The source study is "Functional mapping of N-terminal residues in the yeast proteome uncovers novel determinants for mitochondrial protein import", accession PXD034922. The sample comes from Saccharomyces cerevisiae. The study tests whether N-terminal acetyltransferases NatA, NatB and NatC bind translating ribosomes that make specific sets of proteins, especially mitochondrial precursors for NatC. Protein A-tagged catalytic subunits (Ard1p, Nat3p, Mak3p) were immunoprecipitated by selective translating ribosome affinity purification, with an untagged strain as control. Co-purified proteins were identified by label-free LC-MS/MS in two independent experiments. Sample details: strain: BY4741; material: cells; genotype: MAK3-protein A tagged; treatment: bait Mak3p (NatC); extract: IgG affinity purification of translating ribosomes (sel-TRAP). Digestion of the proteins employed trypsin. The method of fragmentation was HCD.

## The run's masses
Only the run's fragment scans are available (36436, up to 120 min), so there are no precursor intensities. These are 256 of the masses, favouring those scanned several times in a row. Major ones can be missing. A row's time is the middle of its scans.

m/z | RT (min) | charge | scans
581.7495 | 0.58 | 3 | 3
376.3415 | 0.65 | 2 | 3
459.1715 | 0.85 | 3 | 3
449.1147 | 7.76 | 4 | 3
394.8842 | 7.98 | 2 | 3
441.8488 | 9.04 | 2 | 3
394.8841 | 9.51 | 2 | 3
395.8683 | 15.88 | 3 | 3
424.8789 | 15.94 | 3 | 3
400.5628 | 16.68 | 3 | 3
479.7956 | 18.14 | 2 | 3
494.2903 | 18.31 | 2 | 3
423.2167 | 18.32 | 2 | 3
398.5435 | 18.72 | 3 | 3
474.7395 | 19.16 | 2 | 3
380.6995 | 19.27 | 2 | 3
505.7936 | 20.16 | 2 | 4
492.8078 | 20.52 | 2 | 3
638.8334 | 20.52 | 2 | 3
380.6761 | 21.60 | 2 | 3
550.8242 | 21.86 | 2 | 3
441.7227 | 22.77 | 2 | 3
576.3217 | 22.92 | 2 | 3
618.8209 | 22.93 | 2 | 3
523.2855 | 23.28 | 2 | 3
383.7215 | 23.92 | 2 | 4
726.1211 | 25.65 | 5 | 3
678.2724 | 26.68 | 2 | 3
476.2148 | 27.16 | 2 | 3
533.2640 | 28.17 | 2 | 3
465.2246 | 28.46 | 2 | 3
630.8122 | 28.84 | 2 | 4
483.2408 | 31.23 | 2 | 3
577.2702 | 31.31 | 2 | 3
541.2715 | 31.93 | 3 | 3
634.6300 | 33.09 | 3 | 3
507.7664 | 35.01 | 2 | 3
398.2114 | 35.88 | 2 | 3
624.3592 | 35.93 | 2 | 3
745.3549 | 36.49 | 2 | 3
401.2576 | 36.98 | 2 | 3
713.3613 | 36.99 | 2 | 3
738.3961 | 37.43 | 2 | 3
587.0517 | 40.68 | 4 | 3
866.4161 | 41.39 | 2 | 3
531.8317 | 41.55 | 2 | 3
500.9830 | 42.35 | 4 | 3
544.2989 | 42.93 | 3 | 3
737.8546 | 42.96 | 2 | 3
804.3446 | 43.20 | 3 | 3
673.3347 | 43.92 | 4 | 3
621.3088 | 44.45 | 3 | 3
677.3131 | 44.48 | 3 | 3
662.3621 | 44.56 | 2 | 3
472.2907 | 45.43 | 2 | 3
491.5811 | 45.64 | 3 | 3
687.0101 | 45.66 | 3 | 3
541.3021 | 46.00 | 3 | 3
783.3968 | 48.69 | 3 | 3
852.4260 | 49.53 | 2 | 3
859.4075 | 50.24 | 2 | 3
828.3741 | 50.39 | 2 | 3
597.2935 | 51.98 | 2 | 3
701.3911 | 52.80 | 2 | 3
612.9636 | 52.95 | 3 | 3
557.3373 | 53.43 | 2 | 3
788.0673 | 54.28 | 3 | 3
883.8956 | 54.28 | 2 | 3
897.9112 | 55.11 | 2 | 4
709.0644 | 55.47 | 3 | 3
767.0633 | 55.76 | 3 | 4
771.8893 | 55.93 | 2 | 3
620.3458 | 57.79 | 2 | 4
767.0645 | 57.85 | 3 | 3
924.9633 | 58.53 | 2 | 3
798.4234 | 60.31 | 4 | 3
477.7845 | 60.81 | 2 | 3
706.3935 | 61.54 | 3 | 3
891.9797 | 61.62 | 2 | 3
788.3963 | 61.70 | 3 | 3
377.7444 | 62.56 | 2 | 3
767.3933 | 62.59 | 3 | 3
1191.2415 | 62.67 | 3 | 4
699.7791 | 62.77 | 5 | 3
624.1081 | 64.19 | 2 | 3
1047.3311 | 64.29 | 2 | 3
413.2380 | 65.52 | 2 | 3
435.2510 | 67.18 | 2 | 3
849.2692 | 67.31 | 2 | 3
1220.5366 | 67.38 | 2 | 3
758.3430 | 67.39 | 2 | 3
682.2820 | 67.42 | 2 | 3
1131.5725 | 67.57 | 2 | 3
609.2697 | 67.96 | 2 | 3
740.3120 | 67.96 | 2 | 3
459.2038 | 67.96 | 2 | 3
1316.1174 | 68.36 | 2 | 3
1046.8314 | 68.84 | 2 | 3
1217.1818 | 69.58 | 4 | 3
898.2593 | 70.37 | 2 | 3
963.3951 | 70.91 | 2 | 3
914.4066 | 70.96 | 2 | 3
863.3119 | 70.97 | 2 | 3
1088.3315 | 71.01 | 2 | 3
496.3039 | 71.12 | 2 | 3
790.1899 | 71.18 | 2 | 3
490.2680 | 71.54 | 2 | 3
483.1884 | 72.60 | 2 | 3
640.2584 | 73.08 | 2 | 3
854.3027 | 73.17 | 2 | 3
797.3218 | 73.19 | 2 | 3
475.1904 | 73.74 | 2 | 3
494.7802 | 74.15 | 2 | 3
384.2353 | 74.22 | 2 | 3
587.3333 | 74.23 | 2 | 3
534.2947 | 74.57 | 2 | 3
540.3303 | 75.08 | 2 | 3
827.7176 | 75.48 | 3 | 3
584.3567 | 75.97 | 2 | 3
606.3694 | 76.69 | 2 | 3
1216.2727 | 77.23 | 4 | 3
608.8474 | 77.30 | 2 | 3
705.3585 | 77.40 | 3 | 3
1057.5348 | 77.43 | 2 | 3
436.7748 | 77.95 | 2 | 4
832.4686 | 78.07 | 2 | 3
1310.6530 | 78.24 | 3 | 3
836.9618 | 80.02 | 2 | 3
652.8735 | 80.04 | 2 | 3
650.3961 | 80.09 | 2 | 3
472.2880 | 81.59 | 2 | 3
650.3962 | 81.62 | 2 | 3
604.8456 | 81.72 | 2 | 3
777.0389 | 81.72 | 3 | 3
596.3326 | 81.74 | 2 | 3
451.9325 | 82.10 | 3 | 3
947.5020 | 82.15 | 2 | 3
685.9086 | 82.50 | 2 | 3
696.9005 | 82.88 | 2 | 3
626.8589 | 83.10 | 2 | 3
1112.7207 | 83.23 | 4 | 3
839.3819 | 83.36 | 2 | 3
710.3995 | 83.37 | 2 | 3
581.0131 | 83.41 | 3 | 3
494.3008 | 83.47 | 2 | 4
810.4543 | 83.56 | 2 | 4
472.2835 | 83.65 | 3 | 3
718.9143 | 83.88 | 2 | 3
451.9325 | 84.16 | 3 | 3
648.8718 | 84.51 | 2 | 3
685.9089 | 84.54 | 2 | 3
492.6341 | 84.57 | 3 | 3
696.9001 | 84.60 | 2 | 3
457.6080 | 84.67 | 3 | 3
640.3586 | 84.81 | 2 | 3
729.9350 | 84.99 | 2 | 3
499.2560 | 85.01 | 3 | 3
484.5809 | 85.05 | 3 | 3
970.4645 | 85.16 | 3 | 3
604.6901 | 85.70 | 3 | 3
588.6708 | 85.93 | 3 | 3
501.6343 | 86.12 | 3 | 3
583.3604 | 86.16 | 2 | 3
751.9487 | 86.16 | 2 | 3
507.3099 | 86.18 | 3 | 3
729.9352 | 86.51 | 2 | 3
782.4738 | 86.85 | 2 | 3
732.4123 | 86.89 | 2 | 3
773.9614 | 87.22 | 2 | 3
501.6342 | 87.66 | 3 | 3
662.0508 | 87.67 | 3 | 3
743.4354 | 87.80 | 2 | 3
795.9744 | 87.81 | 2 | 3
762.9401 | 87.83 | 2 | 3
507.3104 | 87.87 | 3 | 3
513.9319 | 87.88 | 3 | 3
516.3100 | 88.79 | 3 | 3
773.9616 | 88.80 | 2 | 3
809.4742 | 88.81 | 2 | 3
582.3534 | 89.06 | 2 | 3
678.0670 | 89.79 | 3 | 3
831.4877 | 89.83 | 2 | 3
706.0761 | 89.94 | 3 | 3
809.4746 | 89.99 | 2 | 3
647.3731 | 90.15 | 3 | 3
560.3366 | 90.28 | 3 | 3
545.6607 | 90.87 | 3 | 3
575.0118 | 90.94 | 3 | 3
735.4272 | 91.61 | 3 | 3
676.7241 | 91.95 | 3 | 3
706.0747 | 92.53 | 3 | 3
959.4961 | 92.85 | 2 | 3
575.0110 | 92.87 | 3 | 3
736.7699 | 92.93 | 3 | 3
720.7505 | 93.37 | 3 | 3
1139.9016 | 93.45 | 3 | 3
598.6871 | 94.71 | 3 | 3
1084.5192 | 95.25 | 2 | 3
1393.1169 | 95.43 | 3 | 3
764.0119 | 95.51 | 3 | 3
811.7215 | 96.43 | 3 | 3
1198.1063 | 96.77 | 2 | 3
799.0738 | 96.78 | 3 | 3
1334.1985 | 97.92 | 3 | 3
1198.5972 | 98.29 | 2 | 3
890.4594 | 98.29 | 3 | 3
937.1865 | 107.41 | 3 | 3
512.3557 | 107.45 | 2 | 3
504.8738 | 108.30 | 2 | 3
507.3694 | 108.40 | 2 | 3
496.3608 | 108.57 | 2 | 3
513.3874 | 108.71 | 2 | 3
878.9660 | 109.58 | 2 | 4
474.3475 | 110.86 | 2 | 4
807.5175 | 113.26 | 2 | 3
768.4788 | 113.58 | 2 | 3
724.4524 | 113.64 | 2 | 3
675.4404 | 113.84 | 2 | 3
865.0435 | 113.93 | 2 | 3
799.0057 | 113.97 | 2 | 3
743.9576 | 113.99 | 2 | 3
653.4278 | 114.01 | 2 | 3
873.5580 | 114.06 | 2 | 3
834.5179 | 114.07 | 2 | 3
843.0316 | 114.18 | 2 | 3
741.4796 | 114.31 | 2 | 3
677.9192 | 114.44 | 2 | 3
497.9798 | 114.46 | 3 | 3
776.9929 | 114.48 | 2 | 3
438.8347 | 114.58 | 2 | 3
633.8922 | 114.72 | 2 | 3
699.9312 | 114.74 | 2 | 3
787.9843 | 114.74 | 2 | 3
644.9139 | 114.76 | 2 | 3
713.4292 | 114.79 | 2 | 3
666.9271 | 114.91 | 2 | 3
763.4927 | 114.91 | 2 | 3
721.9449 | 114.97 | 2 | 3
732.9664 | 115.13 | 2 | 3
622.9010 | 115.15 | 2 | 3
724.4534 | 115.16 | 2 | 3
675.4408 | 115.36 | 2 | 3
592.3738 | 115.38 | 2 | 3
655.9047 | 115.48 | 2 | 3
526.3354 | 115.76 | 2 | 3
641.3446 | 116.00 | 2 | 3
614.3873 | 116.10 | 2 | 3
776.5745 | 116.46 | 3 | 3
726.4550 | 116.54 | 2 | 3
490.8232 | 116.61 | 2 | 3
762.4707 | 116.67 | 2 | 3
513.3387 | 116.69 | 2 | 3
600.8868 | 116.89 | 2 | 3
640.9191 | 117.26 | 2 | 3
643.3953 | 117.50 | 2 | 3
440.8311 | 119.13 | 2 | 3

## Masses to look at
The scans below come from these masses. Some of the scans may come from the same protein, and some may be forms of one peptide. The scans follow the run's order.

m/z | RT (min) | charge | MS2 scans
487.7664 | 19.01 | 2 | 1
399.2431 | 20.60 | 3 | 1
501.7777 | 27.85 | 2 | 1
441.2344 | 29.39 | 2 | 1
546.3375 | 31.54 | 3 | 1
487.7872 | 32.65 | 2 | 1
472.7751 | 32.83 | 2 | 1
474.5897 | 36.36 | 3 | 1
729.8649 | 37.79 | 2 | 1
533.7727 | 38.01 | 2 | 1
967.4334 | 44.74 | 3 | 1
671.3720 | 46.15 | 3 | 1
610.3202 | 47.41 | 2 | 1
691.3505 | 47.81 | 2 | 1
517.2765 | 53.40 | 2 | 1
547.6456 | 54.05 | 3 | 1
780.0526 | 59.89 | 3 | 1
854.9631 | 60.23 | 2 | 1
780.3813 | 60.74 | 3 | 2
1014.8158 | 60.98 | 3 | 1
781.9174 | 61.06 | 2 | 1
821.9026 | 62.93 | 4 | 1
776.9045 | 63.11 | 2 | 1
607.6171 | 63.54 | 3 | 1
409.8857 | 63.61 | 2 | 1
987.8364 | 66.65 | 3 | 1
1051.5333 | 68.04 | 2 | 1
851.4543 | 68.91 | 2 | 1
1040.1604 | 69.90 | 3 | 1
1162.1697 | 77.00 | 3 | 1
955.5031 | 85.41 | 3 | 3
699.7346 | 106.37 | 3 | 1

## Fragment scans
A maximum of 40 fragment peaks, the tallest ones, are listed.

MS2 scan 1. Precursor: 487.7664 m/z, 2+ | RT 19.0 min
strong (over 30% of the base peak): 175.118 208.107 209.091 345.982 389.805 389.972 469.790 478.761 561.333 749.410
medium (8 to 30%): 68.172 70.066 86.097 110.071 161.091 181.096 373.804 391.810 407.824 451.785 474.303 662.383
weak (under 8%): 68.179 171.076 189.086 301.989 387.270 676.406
Peak identities:
| m/z | ion |
|---|---|
| 175.118 | y1 |
| 387.270 | y3 |
| 474.303 | y4 |
| 561.333 | y5 |
| 662.383 | y6 |
| 749.410 | y7 |
| 208.107 | b2-H2O |
| 209.091 | b2-NH3 |
| 478.761 | prec-H2O 2+ |
| 161.091 | int ST-CO |
| 171.076 | int ST-H2O |
| 189.086 | int ST |
| 70.066 | Imm-P |
| 86.097 | Imm-L/I |
Peptide: QPSTSSLVR (prob. 99%)

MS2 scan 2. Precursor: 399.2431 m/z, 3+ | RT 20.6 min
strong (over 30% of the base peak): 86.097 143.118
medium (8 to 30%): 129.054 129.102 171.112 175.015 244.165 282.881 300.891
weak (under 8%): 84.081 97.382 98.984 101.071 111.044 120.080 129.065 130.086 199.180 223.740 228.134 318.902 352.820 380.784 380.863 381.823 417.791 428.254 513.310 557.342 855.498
Peak identities:
| m/z | ion |
|---|---|
| 244.165 | y2 |
| 855.498 | y8 |
| 428.254 | y8 2+ |
| 513.310 | y10 2+ |
| 171.112 | b2 |
| 228.134 | b3 |
| 129.102 | y1-H2O |
| 130.086 | y1-NH3 |
| 143.118 | a2 |
| 129.065 | int AG |
| 84.081 | Imm-K-NH3 |
| 86.097 | Imm-L/I |
| 101.071 | Imm-Q |
Peptide: GLGIAGQQVKPK (prob. 90%)

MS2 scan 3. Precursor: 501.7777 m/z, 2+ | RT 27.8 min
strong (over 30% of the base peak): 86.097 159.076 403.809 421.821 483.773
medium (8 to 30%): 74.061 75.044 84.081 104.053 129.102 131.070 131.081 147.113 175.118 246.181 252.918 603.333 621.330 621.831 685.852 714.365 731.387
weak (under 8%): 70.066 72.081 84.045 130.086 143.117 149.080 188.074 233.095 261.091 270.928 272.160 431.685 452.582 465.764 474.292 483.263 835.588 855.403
Peak identities: none
Peptide: no confident match

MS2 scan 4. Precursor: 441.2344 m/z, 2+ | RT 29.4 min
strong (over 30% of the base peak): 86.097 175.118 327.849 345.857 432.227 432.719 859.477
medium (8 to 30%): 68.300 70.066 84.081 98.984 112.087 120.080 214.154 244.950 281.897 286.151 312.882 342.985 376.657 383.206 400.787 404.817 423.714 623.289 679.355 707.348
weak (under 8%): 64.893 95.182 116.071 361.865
Peak identities: none
Peptide: none found

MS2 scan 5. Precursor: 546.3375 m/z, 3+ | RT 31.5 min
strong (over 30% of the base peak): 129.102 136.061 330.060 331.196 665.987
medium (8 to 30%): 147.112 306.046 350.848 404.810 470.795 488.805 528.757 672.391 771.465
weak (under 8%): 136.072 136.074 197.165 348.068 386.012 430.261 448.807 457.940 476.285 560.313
Peak identities:
| m/z | ion |
|---|---|
| 147.112 | y1 |
| 331.196 | y3 |
| 430.261 | y4 |
| 672.391 | y6 |
| 771.465 | y7 |
| 129.102 | y1-H2O |
Peptide: KLTKPINAVIEVPSK (prob. 90%)

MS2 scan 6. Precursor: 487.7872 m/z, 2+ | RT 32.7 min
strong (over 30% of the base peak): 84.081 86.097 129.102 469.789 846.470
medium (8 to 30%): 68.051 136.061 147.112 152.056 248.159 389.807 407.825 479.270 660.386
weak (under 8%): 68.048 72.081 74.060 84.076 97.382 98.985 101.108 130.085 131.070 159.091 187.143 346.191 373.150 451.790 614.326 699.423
Peak identities:
| m/z | ion |
|---|---|
| 147.112 | y1 |
| 248.159 | y2 |
| 660.386 | y6 |
| 846.470 | y7 |
| 614.326 | b5 |
| 129.102 | y1-H2O |
| 130.085 | y1-NH3 |
| 101.108 | a1 |
| 479.270 | prec-NH3 2+ |
| 373.150 | int WAD |
| 74.060 | Imm-T |
| 84.081 | Imm-K-NH3 |
| 86.097 | Imm-L/I |
| 159.091 | Imm-W |
Peptide: KWADIITK (prob. 99%)

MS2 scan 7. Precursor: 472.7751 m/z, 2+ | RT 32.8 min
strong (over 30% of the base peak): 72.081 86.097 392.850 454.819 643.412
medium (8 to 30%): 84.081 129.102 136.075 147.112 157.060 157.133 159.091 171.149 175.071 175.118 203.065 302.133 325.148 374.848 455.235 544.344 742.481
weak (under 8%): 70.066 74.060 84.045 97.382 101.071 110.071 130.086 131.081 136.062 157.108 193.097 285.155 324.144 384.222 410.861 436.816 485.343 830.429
Peak identities:
| m/z | ion |
|---|---|
| 147.112 | y1 |
| 544.344 | y5 |
| 643.412 | y6 |
| 742.481 | y7 |
| 203.065 | b2 |
| 302.133 | b3 |
| 129.102 | y1-H2O |
| 130.086 | y1-NH3 |
| 175.071 | a2 |
| 285.155 | int NVA |
| 384.222 | int VNVA |
| 72.081 | Imm-V |
| 84.081 | Imm-K-NH3 |
| 86.097 | Imm-L/I |
Peptide: SDVVNVAIK (prob. 99%)

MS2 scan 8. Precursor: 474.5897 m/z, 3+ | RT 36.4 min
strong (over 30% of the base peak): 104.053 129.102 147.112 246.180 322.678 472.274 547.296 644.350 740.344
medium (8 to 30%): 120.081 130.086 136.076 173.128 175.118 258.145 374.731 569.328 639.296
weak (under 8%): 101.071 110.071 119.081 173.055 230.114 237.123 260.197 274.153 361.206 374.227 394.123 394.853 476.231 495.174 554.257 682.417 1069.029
Peak identities:
| m/z | ion |
|---|---|
| 147.112 | y1 |
| 246.180 | y2 |
| 361.206 | y3 |
| 476.231 | y4 |
| 639.296 | y5 |
| 740.344 | y6 |
| 258.145 | b2 |
| 472.274 | b4 |
| 569.328 | b5 |
| 682.417 | b6 |
| 129.102 | y1-H2O |
| 130.086 | y1-NH3 |
| 394.123 | int YDD |
| 136.076 | Imm-Y |
Peptide: KETLPLTYDDVK (prob. 99%)

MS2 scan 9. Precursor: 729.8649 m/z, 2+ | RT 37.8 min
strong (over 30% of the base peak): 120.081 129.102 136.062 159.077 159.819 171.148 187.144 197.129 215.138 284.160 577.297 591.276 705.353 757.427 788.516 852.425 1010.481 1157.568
Peak identities:
| m/z | ion |
|---|---|
| 577.297 | y6 |
| 705.353 | y7 |
| 852.425 | y8 |
| 1010.481 | y10 |
| 1157.568 | y11 |
| 215.138 | b2 |
| 129.102 | y1-H2O |
| 197.129 | b2-H2O |
| 284.160 | b3-H2O |
| 187.144 | a2 |
| 159.077 | int GT |
| 120.081 | Imm-F |
Peptide: ITSFGTFQSSANAK (prob. 90%)

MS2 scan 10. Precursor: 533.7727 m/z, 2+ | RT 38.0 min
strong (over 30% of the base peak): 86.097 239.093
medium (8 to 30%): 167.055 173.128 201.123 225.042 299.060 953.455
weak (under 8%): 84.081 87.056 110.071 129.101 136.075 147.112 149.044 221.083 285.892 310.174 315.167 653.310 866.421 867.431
Peak identities:
| m/z | ion |
|---|---|
| 147.112 | y1 |
| 310.174 | y2 |
| 653.310 | y5 |
| 866.421 | y7 |
| 953.455 | y8 |
| 201.123 | b2 |
| 315.167 | b3 |
| 129.101 | y1-H2O |
| 173.128 | a2 |
| 84.081 | Imm-K-NH3 |
| 86.097 | Imm-L/I |
| 87.056 | Imm-N |
| 136.075 | Imm-Y |
Peptide: ISNVLDDYK (prob. 99%)

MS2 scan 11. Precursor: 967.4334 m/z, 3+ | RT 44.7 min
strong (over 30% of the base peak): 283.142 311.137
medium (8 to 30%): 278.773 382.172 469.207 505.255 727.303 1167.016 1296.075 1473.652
Peak identities:
| m/z | ion |
|---|---|
| 505.255 | y4 |
| 1473.652 | y12 |
| 1167.016 | y20 2+ |
| 311.137 | b2 |
| 382.172 | b3 |
| 469.207 | b4 |
| 283.142 | a2 |
Peptide: YFASVEEENSATVQHQVEMSETEQK (prob. 90%)

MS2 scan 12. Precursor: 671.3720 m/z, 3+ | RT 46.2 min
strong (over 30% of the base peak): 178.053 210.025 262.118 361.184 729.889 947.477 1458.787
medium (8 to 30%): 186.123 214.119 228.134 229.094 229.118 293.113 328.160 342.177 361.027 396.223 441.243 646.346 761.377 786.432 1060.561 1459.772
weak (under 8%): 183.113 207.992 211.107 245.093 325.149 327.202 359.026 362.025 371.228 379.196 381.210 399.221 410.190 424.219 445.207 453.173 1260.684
Peak identities:
| m/z | ion |
|---|---|
| 646.346 | y5 |
| 761.377 | y6 |
| 947.477 | y8 |
| 1060.561 | y9 |
| 1260.684 | y11 |
| 1458.787 | y13 |
| 729.889 | y13 2+ |
| 786.432 | y14 2+ |
| 228.134 | b2 |
| 342.177 | b3 |
| 441.243 | b4 |
| 211.107 | b2-NH3 |
| 325.149 | b3-NH3 |
| 424.219 | b4-NH3 |
| 327.202 | int NVI |
| 328.160 | int NNV |
| 399.221 | int PTTV |
Peptide: INNVIPTTVLSVDEQNKK (prob. 99%)

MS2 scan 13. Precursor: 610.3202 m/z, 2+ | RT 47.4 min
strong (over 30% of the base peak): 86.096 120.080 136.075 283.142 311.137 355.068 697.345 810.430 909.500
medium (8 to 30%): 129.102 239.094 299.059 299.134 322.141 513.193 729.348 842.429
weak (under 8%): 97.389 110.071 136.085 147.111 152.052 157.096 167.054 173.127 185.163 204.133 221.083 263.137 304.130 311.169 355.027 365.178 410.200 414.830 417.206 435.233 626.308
Peak identities:
| m/z | ion |
|---|---|
| 147.111 | y1 |
| 204.133 | y2 |
| 263.137 | y5 2+ |
| 626.308 | y6 |
| 697.345 | y7 |
| 810.430 | y8 |
| 909.500 | y9 |
| 311.137 | b2 |
| 410.200 | b3 |
| 129.102 | y1-H2O |
| 283.142 | a2 |
| 86.096 | Imm-L/I |
| 120.080 | Imm-F |
| 136.075 | Imm-Y |
Peptide: FYVLATSAYGK (prob. 99%)

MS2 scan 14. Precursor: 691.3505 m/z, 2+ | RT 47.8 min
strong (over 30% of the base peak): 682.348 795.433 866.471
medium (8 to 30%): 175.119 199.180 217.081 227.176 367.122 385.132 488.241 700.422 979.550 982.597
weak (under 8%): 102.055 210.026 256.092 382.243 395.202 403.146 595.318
Peak identities:
| m/z | ion |
|---|---|
| 175.119 | y1 |
| 395.202 | y3 |
| 595.318 | y5 |
| 682.348 | y6 |
| 795.433 | y7 |
| 866.471 | y8 |
| 979.550 | y9 |
| 403.146 | b4 |
| 256.092 | b3-H2O |
| 385.132 | b4-H2O |
| 102.055 | a1 |
| 217.081 | int SE |
Peptide: EGSEIAISSLGYR (prob. 99%)

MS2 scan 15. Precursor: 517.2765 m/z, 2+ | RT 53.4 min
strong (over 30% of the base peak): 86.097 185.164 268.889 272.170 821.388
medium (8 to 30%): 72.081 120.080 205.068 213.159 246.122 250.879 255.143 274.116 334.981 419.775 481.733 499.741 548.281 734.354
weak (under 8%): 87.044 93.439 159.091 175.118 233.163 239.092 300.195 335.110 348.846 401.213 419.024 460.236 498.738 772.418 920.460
Peak identities:
| m/z | ion |
|---|---|
| 175.118 | y1 |
| 272.170 | y2 |
| 401.213 | y3 |
| 548.281 | y4 |
| 734.354 | y5 |
| 821.388 | y6 |
| 920.460 | y7 |
| 213.159 | b2 |
| 300.195 | b3 |
| 255.143 | y2-NH3 |
| 185.164 | a2 |
| 246.122 | int SW-CO |
| 274.116 | int SW |
| 72.081 | Imm-V |
| 86.097 | Imm-L/I |
| 120.080 | Imm-F |
| 159.091 | Imm-W |
Peptide: LVSWFEPR (prob. 99%)

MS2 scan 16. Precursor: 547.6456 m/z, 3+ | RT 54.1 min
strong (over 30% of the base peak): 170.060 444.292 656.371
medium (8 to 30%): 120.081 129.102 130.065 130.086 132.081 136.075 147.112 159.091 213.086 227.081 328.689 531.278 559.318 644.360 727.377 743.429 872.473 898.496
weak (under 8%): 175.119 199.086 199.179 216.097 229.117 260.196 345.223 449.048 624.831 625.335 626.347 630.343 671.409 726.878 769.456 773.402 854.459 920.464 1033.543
Peak identities:
| m/z | ion |
|---|---|
| 175.119 | y1 |
| 345.223 | y3 |
| 444.292 | y4 |
| 559.318 | y5 |
| 656.371 | y6 |
| 328.689 | y6 2+ |
| 769.456 | y7 |
| 898.496 | y8 |
| 531.278 | b5 |
| 644.360 | b6 |
| 743.429 | b7 |
| 872.473 | b8 |
| 626.347 | b6-H2O |
| 854.459 | b8-H2O |
| 213.086 | int PD |
| 229.117 | int VE |
Peptide: TKDSVIVEIPDVGLR (prob. 99%)

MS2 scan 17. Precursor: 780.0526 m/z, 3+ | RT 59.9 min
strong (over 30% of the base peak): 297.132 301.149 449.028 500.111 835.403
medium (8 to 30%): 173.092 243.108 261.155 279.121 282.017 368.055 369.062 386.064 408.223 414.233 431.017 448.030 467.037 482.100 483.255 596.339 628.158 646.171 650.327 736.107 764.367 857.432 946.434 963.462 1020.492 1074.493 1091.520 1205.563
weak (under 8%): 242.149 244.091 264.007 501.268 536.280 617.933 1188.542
Peak identities:
| m/z | ion |
|---|---|
| 261.155 | y2 |
| 408.223 | y3 |
| 536.280 | y4 |
| 650.327 | y5 |
| 764.367 | y6 |
| 835.403 | y7 |
| 963.462 | y8 |
| 1091.520 | y9 |
| 1205.563 | y10 |
| 173.092 | b2 |
| 301.149 | b3 |
| 414.233 | b4 |
| 501.268 | b5 |
| 857.432 | b8 |
| 1020.492 | b9 |
| 946.434 | y8-NH3 |
| 1074.493 | y9-NH3 |
| 1188.542 | y10-NH3 |
| 483.255 | b5-H2O |
| 596.339 | b6-H2O |
| 242.149 | int QL |
| 243.108 | int NQ |
| 244.091 | int QD |
Peptide: TAQLSLQDYLNQQANNQFNK (prob. 99%)

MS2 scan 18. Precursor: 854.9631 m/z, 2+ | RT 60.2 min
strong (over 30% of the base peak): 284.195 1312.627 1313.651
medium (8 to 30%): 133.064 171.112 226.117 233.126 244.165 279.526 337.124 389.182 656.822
Peak identities:
| m/z | ion |
|---|---|
| 1312.627 | y11 |
| 656.822 | y11 2+ |
| 171.112 | b2 |
| 284.195 | b3 |
| 389.182 | int PYQ |
Peptide: LGIIPYQEGTDIVYK (prob. 60%); other (prob. 40%)

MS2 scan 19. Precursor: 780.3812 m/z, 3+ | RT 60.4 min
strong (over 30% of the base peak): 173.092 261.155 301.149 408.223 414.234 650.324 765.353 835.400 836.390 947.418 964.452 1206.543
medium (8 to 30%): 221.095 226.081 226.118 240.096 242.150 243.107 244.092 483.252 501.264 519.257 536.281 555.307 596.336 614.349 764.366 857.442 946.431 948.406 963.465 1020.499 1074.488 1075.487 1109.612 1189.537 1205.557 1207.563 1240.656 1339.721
Compared with scan 17, this peptide measures about 0.99 Da heavier. The peaks in common include scan 17's b4, b5, b8, b9, y2, y3, y4 and y5. Shifted by that mass: scan 17's y6 to 765.353, y7 to 836.390, y8 to 964.452, y10 to 1206.543.
Peak identities:
| m/z | ion |
|---|---|
| 261.155 | y2 |
| 408.223 | y3 |
| 536.281 | y4 |
| 650.324 | y5 |
| 765.353 | y6 |
| 836.390 | y7 |
| 964.452 | y8 |
| 1206.543 | y10 |
| 173.092 | b2 |
| 301.149 | b3 |
| 414.234 | b4 |
| 501.264 | b5 |
| 614.349 | b6 |
| 857.442 | b8 |
| 1020.499 | b9 |
| 519.257 | y4-NH3 |
| 947.418 | y8-NH3 |
| 1075.487 | y9-NH3 |
| 483.252 | b5-H2O |
| 596.336 | b6-H2O |
| 242.150 | int QL |
| 243.107 | int NQ |
| 244.092 | int QD |
Peptide: TAQLSLQDYLNQQAN[+0.9840]NQFNK (prob. 90%)

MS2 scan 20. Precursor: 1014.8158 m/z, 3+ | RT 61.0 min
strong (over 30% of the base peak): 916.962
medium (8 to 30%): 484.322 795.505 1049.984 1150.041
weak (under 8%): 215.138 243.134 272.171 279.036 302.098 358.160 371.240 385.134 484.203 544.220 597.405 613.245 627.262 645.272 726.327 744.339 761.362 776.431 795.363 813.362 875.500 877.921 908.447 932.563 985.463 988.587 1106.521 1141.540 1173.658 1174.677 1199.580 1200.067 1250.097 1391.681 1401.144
Peak identities:
| m/z | ion |
|---|---|
| 484.322 | y4 |
| 597.405 | y5 |
| 795.505 | y7 |
| 932.563 | y8 |
| 1391.681 | y12 |
| 877.921 | y15 2+ |
| 985.463 | y17 2+ |
| 1049.984 | y18 2+ |
| 1106.521 | y19 2+ |
| 1150.041 | y20 2+ |
| 1199.580 | y21 2+ |
| 1250.097 | y22 2+ |
| 243.134 | b2 |
| 358.160 | b3 |
| 544.220 | b5 |
| 645.272 | b6 |
| 744.339 | b7 |
| 627.262 | b6-H2O |
| 726.327 | b7-H2O |
| 813.362 | b8-H2O |
| 215.138 | a2 |
| 302.098 | int EDG |
Peptide: LEDGETVSIETNSFENDDDHPTLPVLR (prob. 99%)

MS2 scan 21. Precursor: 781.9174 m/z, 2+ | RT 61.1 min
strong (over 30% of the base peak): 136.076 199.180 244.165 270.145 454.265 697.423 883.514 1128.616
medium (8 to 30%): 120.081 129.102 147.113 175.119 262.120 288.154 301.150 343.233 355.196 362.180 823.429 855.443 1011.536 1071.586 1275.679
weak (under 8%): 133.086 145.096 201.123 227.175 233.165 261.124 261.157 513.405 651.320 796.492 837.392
Peak identities:
| m/z | ion |
|---|---|
| 147.113 | y1 |
| 244.165 | y2 |
| 343.233 | y3 |
| 697.423 | y7 |
| 796.492 | y8 |
| 1071.586 | y11 |
| 1128.616 | y12 |
| 1275.679 | y13 |
| 288.154 | b3 |
| 129.102 | y1-H2O |
| 270.145 | b3-H2O |
| 201.123 | int SI |
| 233.165 | int IF-CO |
| 261.157 | int IF |
| 262.120 | int FGG |
| 355.196 | int VPSA |
| 454.265 | int PSAVV |
| 120.081 | Imm-F |
Peptide: SSIFGGMSVPSAVVPK (prob. 99%)

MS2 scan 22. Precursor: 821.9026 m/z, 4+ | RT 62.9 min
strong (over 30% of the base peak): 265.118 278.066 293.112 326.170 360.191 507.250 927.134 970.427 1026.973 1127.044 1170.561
Peak identities:
| m/z | ion |
|---|---|
| 970.427 | y18 2+ |
| 1026.973 | y19 2+ |
| 1127.044 | y21 2+ |
| 1170.561 | y22 2+ |
| 507.250 | b4 |
| 360.191 | b3-H2O |
| 265.118 | int TY |
| 293.112 | int YE |
| 326.170 | int PID |
Peptide: LTYEPIDLSSILSDGEEKEVTKDTSNDSAK (prob. 60%); other (prob. 40%)

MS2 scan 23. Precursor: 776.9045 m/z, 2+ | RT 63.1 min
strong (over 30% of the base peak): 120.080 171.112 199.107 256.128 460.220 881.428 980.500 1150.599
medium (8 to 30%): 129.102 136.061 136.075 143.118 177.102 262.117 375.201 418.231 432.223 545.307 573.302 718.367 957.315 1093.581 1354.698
Peak identities:
| m/z | ion |
|---|---|
| 980.500 | y7 |
| 1093.581 | y8 |
| 460.220 | b4 |
| 573.302 | b5 |
| 718.367 | b6-H2O |
| 136.075 | Imm-Y |
Peptide: KMEALYQTAWRR (prob. 60%); other (prob. 40%)

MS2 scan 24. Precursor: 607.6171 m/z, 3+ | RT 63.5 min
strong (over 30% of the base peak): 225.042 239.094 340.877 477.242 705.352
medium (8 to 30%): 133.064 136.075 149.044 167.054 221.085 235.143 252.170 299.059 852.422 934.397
Peak identities:
| m/z | ion |
|---|---|
| 477.242 | y4 |
| 705.352 | y6 |
| 852.422 | y7 |
| 136.075 | Imm-Y |
Peptide: EYLEFDATFVESNTR (prob. 60%); other (prob. 40%)

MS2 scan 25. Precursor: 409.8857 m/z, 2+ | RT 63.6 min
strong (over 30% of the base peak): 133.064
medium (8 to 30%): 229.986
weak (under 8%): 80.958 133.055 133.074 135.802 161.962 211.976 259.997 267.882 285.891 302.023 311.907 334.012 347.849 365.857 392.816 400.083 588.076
Peak identities: none
Peptide: not identified

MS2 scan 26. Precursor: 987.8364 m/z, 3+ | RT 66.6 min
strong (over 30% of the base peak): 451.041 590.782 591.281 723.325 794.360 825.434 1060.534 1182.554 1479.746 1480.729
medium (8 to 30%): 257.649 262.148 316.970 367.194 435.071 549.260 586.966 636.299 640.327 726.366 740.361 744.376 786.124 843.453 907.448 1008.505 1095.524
Peak identities:
| m/z | ion |
|---|---|
| 262.148 | y2 |
| 549.260 | y5 |
| 636.299 | y6 |
| 723.325 | y7 |
| 794.360 | y8 |
| 907.448 | y9 |
| 1008.505 | y10 |
| 1095.524 | y11 |
| 1182.554 | y12 |
| 1479.746 | y15 |
| 740.361 | y15 2+ |
| 744.376 | b7 |
| 843.453 | b8 |
| 726.366 | b7-H2O |
| 825.434 | b8-H2O |
Peptide: VIDLTDSVPASPSLSPSLSSTIASSSAESR (prob. 90%)

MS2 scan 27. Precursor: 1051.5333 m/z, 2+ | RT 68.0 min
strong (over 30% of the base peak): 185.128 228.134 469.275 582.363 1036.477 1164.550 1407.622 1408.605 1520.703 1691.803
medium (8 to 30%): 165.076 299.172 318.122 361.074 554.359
Peak identities:
| m/z | ion |
|---|---|
| 1036.477 | y8 |
| 1407.622 | y11 |
| 1520.703 | y12 |
| 185.128 | b2 |
| 469.275 | b5 |
| 582.363 | b6 |
| 228.134 | int VQ |
| 299.172 | int AVQ |
Peptide: LAVQGLIDQQMDWNTIEK (prob. 90%)

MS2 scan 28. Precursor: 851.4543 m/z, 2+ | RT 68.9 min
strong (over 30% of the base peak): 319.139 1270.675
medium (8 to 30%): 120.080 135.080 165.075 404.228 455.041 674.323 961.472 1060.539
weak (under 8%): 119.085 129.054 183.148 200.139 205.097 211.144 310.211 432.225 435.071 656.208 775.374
Peak identities:
| m/z | ion |
|---|---|
| 674.323 | y5 |
| 775.374 | y6 |
| 961.472 | y8 |
| 1060.539 | y9 |
| 1270.675 | y11 |
| 205.097 | b2 |
| 319.139 | b3 |
| 432.225 | b4 |
| 404.228 | a4 |
| 183.148 | int IP-CO |
| 211.144 | int IP |
| 310.211 | int PLV |
| 120.080 | Imm-F |
Peptide: FGNIPLVSVTPWSER (prob. 99%)

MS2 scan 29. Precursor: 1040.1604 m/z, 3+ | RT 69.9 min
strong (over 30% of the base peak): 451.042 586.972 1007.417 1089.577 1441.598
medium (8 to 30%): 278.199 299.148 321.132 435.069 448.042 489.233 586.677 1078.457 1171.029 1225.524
Peak identities:
| m/z | ion |
|---|---|
| 1007.417 | y9 |
| 1078.457 | y10 |
| 1225.524 | y11 |
| 1441.598 | y13 |
| 1089.577 | b9 |
| 489.233 | int PYID |
Peptide: LVVEDEKYLPYIDVSEFASDEGDEEVK via the M+1 peak (prob. 60%); other (prob. 40%)

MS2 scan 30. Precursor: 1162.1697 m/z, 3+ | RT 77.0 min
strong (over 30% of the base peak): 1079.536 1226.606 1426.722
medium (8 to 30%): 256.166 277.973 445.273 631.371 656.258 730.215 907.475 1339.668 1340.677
Peak identities:
| m/z | ion |
|---|---|
| 445.273 | y4 |
| 631.371 | y6 |
| 907.475 | y8 |
| 1079.536 | y10 |
| 1226.606 | y11 |
| 1339.668 | y12 |
| 1426.722 | y13 |
| 656.258 | b6-NH3 |
| 1340.677 | y12 isotope |
Peptide: EVNENSYDEDMDDTTSNVSLFGDFESVNLAK (prob. 60%); other (prob. 40%)

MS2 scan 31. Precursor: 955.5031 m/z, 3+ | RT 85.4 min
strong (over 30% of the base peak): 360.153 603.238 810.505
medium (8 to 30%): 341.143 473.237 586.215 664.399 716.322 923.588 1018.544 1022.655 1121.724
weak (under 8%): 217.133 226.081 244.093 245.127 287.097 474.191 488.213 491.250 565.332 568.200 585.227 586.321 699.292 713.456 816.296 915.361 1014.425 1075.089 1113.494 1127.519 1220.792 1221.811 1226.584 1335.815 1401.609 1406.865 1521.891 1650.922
Peak identities:
| m/z | ion |
|---|---|
| 713.456 | y6 |
| 810.505 | y7 |
| 923.588 | y8 |
| 1022.655 | y9 |
| 1121.724 | y10 |
| 1220.792 | y11 |
| 1335.815 | y12 |
| 1406.865 | y13 |
| 1521.891 | y14 |
| 1650.922 | y15 |
| 1018.544 | y19 2+ |
| 1075.089 | y20 2+ |
| 244.093 | b2 |
| 341.143 | b3 |
| 488.213 | b4 |
| 603.238 | b5 |
| 716.322 | b6 |
| 226.081 | b2-H2O |
| 585.227 | b5-H2O |
| 586.215 | b5-NH3 |
| 699.292 | b6-NH3 |
| 217.133 | int PF-CO |
| 245.127 | int PF |
| 287.097 | int GND |
| 360.153 | int PFD |
| 473.237 | int PFDL |
| 565.332 | int PPKEI |
| 586.321 | int PFDLL |
| 664.399 | int PPKEIV |
Peptide: [+42.0106]-SNPFDLLGNDVEDADVVVLPPKEIVK (prob. 99%)

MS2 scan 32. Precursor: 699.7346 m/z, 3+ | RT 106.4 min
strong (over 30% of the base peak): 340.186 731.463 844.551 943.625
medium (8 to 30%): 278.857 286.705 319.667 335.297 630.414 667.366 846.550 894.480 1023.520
Peak identities:
| m/z | ion |
|---|---|
| 630.414 | y6 |
| 731.463 | y7 |
| 844.551 | y8 |
| 943.625 | y9 |
| 667.366 | b6 |
| 894.480 | b8 |
| 1023.520 | b9 |
| 340.186 | int LPE |
Peptide: VDLPEILNEMVITSGLILK (prob. 90%)

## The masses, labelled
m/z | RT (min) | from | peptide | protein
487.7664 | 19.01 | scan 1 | QPSTSSLVR | RRP5
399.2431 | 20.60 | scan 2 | GLGIAGQQVKPK | MYO4
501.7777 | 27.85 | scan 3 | unknown | -
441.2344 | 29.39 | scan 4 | unknown | -
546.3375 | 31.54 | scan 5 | KLTKPINAVIEVPSK | SCP160
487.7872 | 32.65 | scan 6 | KWADIITK | SCP160
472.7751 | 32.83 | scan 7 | SDVVNVAIK | SEN1
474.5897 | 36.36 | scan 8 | KETLPLTYDDVK | RRP5
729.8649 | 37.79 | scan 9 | ITSFGTFQSSANAK | SEN1
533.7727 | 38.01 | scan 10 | ISNVLDDYK | CFT1
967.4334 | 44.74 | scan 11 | YFASVEEENSATVQHQVEMSETEQK | MYO2
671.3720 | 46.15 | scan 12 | INNVIPTTVLSVDEQNKK | RRP5
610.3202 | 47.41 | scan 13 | FYVLATSAYGK | PUF6
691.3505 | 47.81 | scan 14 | EGSEIAISSLGYR | SWI3
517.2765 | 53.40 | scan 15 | LVSWFEPR | MYO4
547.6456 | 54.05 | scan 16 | TKDSVIVEIPDVGLR | RRP5
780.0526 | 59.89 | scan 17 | TAQLSLQDYLNQQANNQFNK | STM1
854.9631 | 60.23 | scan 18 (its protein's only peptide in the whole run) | LGIIPYQEGTDIVYK (uncertain) | BRE2, if the peptide is right (rests on one peptide)
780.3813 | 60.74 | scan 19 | TAQLSLQDYLNQQAN[+0.9840]NQFNK | STM1
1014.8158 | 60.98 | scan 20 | LEDGETVSIETNSFENDDDHPTLPVLR | MYO4
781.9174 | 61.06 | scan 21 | SSIFGGMSVPSAVVPK | SEN1
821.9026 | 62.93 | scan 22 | LTYEPIDLSSILSDGEEKEVTKDTSNDSAK (uncertain) | SCP160, if the peptide is right
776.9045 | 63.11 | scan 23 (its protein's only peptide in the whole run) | KMEALYQTAWRR (uncertain) | MSN1, if the peptide is right (rests on one peptide)
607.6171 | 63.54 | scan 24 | EYLEFDATFVESNTR (uncertain) | STM1, if the peptide is right
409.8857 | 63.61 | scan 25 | unknown | -
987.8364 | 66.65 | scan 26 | VIDLTDSVPASPSLSPSLSSTIASSSAESR | SEN1
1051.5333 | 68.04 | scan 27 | LAVQGLIDQQMDWNTIEK | RQC2
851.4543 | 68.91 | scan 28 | FGNIPLVSVTPWSER | CFT1
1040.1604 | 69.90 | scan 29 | LVVEDEKYLPYIDVSEFASDEGDEEVK via the M+1 peak (uncertain) | SCP160, if the peptide is right
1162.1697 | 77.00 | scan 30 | EVNENSYDEDMDDTTSNVSLFGDFESVNLAK (uncertain) | SCP160, if the peptide is right
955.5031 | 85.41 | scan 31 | [+42.0106]-SNPFDLLGNDVEDADVVVLPPKEIVK | STM1
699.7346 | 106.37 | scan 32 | VDLPEILNEMVITSGLILK | CFT1

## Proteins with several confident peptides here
- Scans 1, 8, 12 and 16: 4 peptides of rRNA biogenesis protein RRP5 (RRP5, Q05022). These scans cover residues 23-31, 707-721, 778-789 and 1136-1153 of its 1729 residues.
- Scans 2, 15 and 20: 3 peptides of Myosin-4 (MYO4, P32492). These scans cover residues 39-65, 1079-1090 and 1338-1345 of its 1471 residues.
- Scans 5 and 6: 2 peptides of Protein SCP160 (SCP160, P06105). These scans cover residues 173-187 and 708-715 of its 1222 residues. Scans 22, 29 and 30 may belong here too.
- Scans 7, 9, 21 and 26: 4 peptides of Helicase SEN1 (SEN1, Q00416). These scans cover residues 939-968, 992-1005, 1445-1453 and 1962-1977 of its 2231 residues.
- Scans 10, 28 and 32: 3 peptides of Protein CFT1 (CFT1, Q06632). These scans cover residues 693-711, 886-900 and 934-942 of its 1357 residues.
- Scans 17, 19 and 31: 2 peptides of Suppressor protein STM1 (STM1, P39015). These scans cover residues 2-27 and 146-165 of its 273 residues. Scan 24 may belong here too.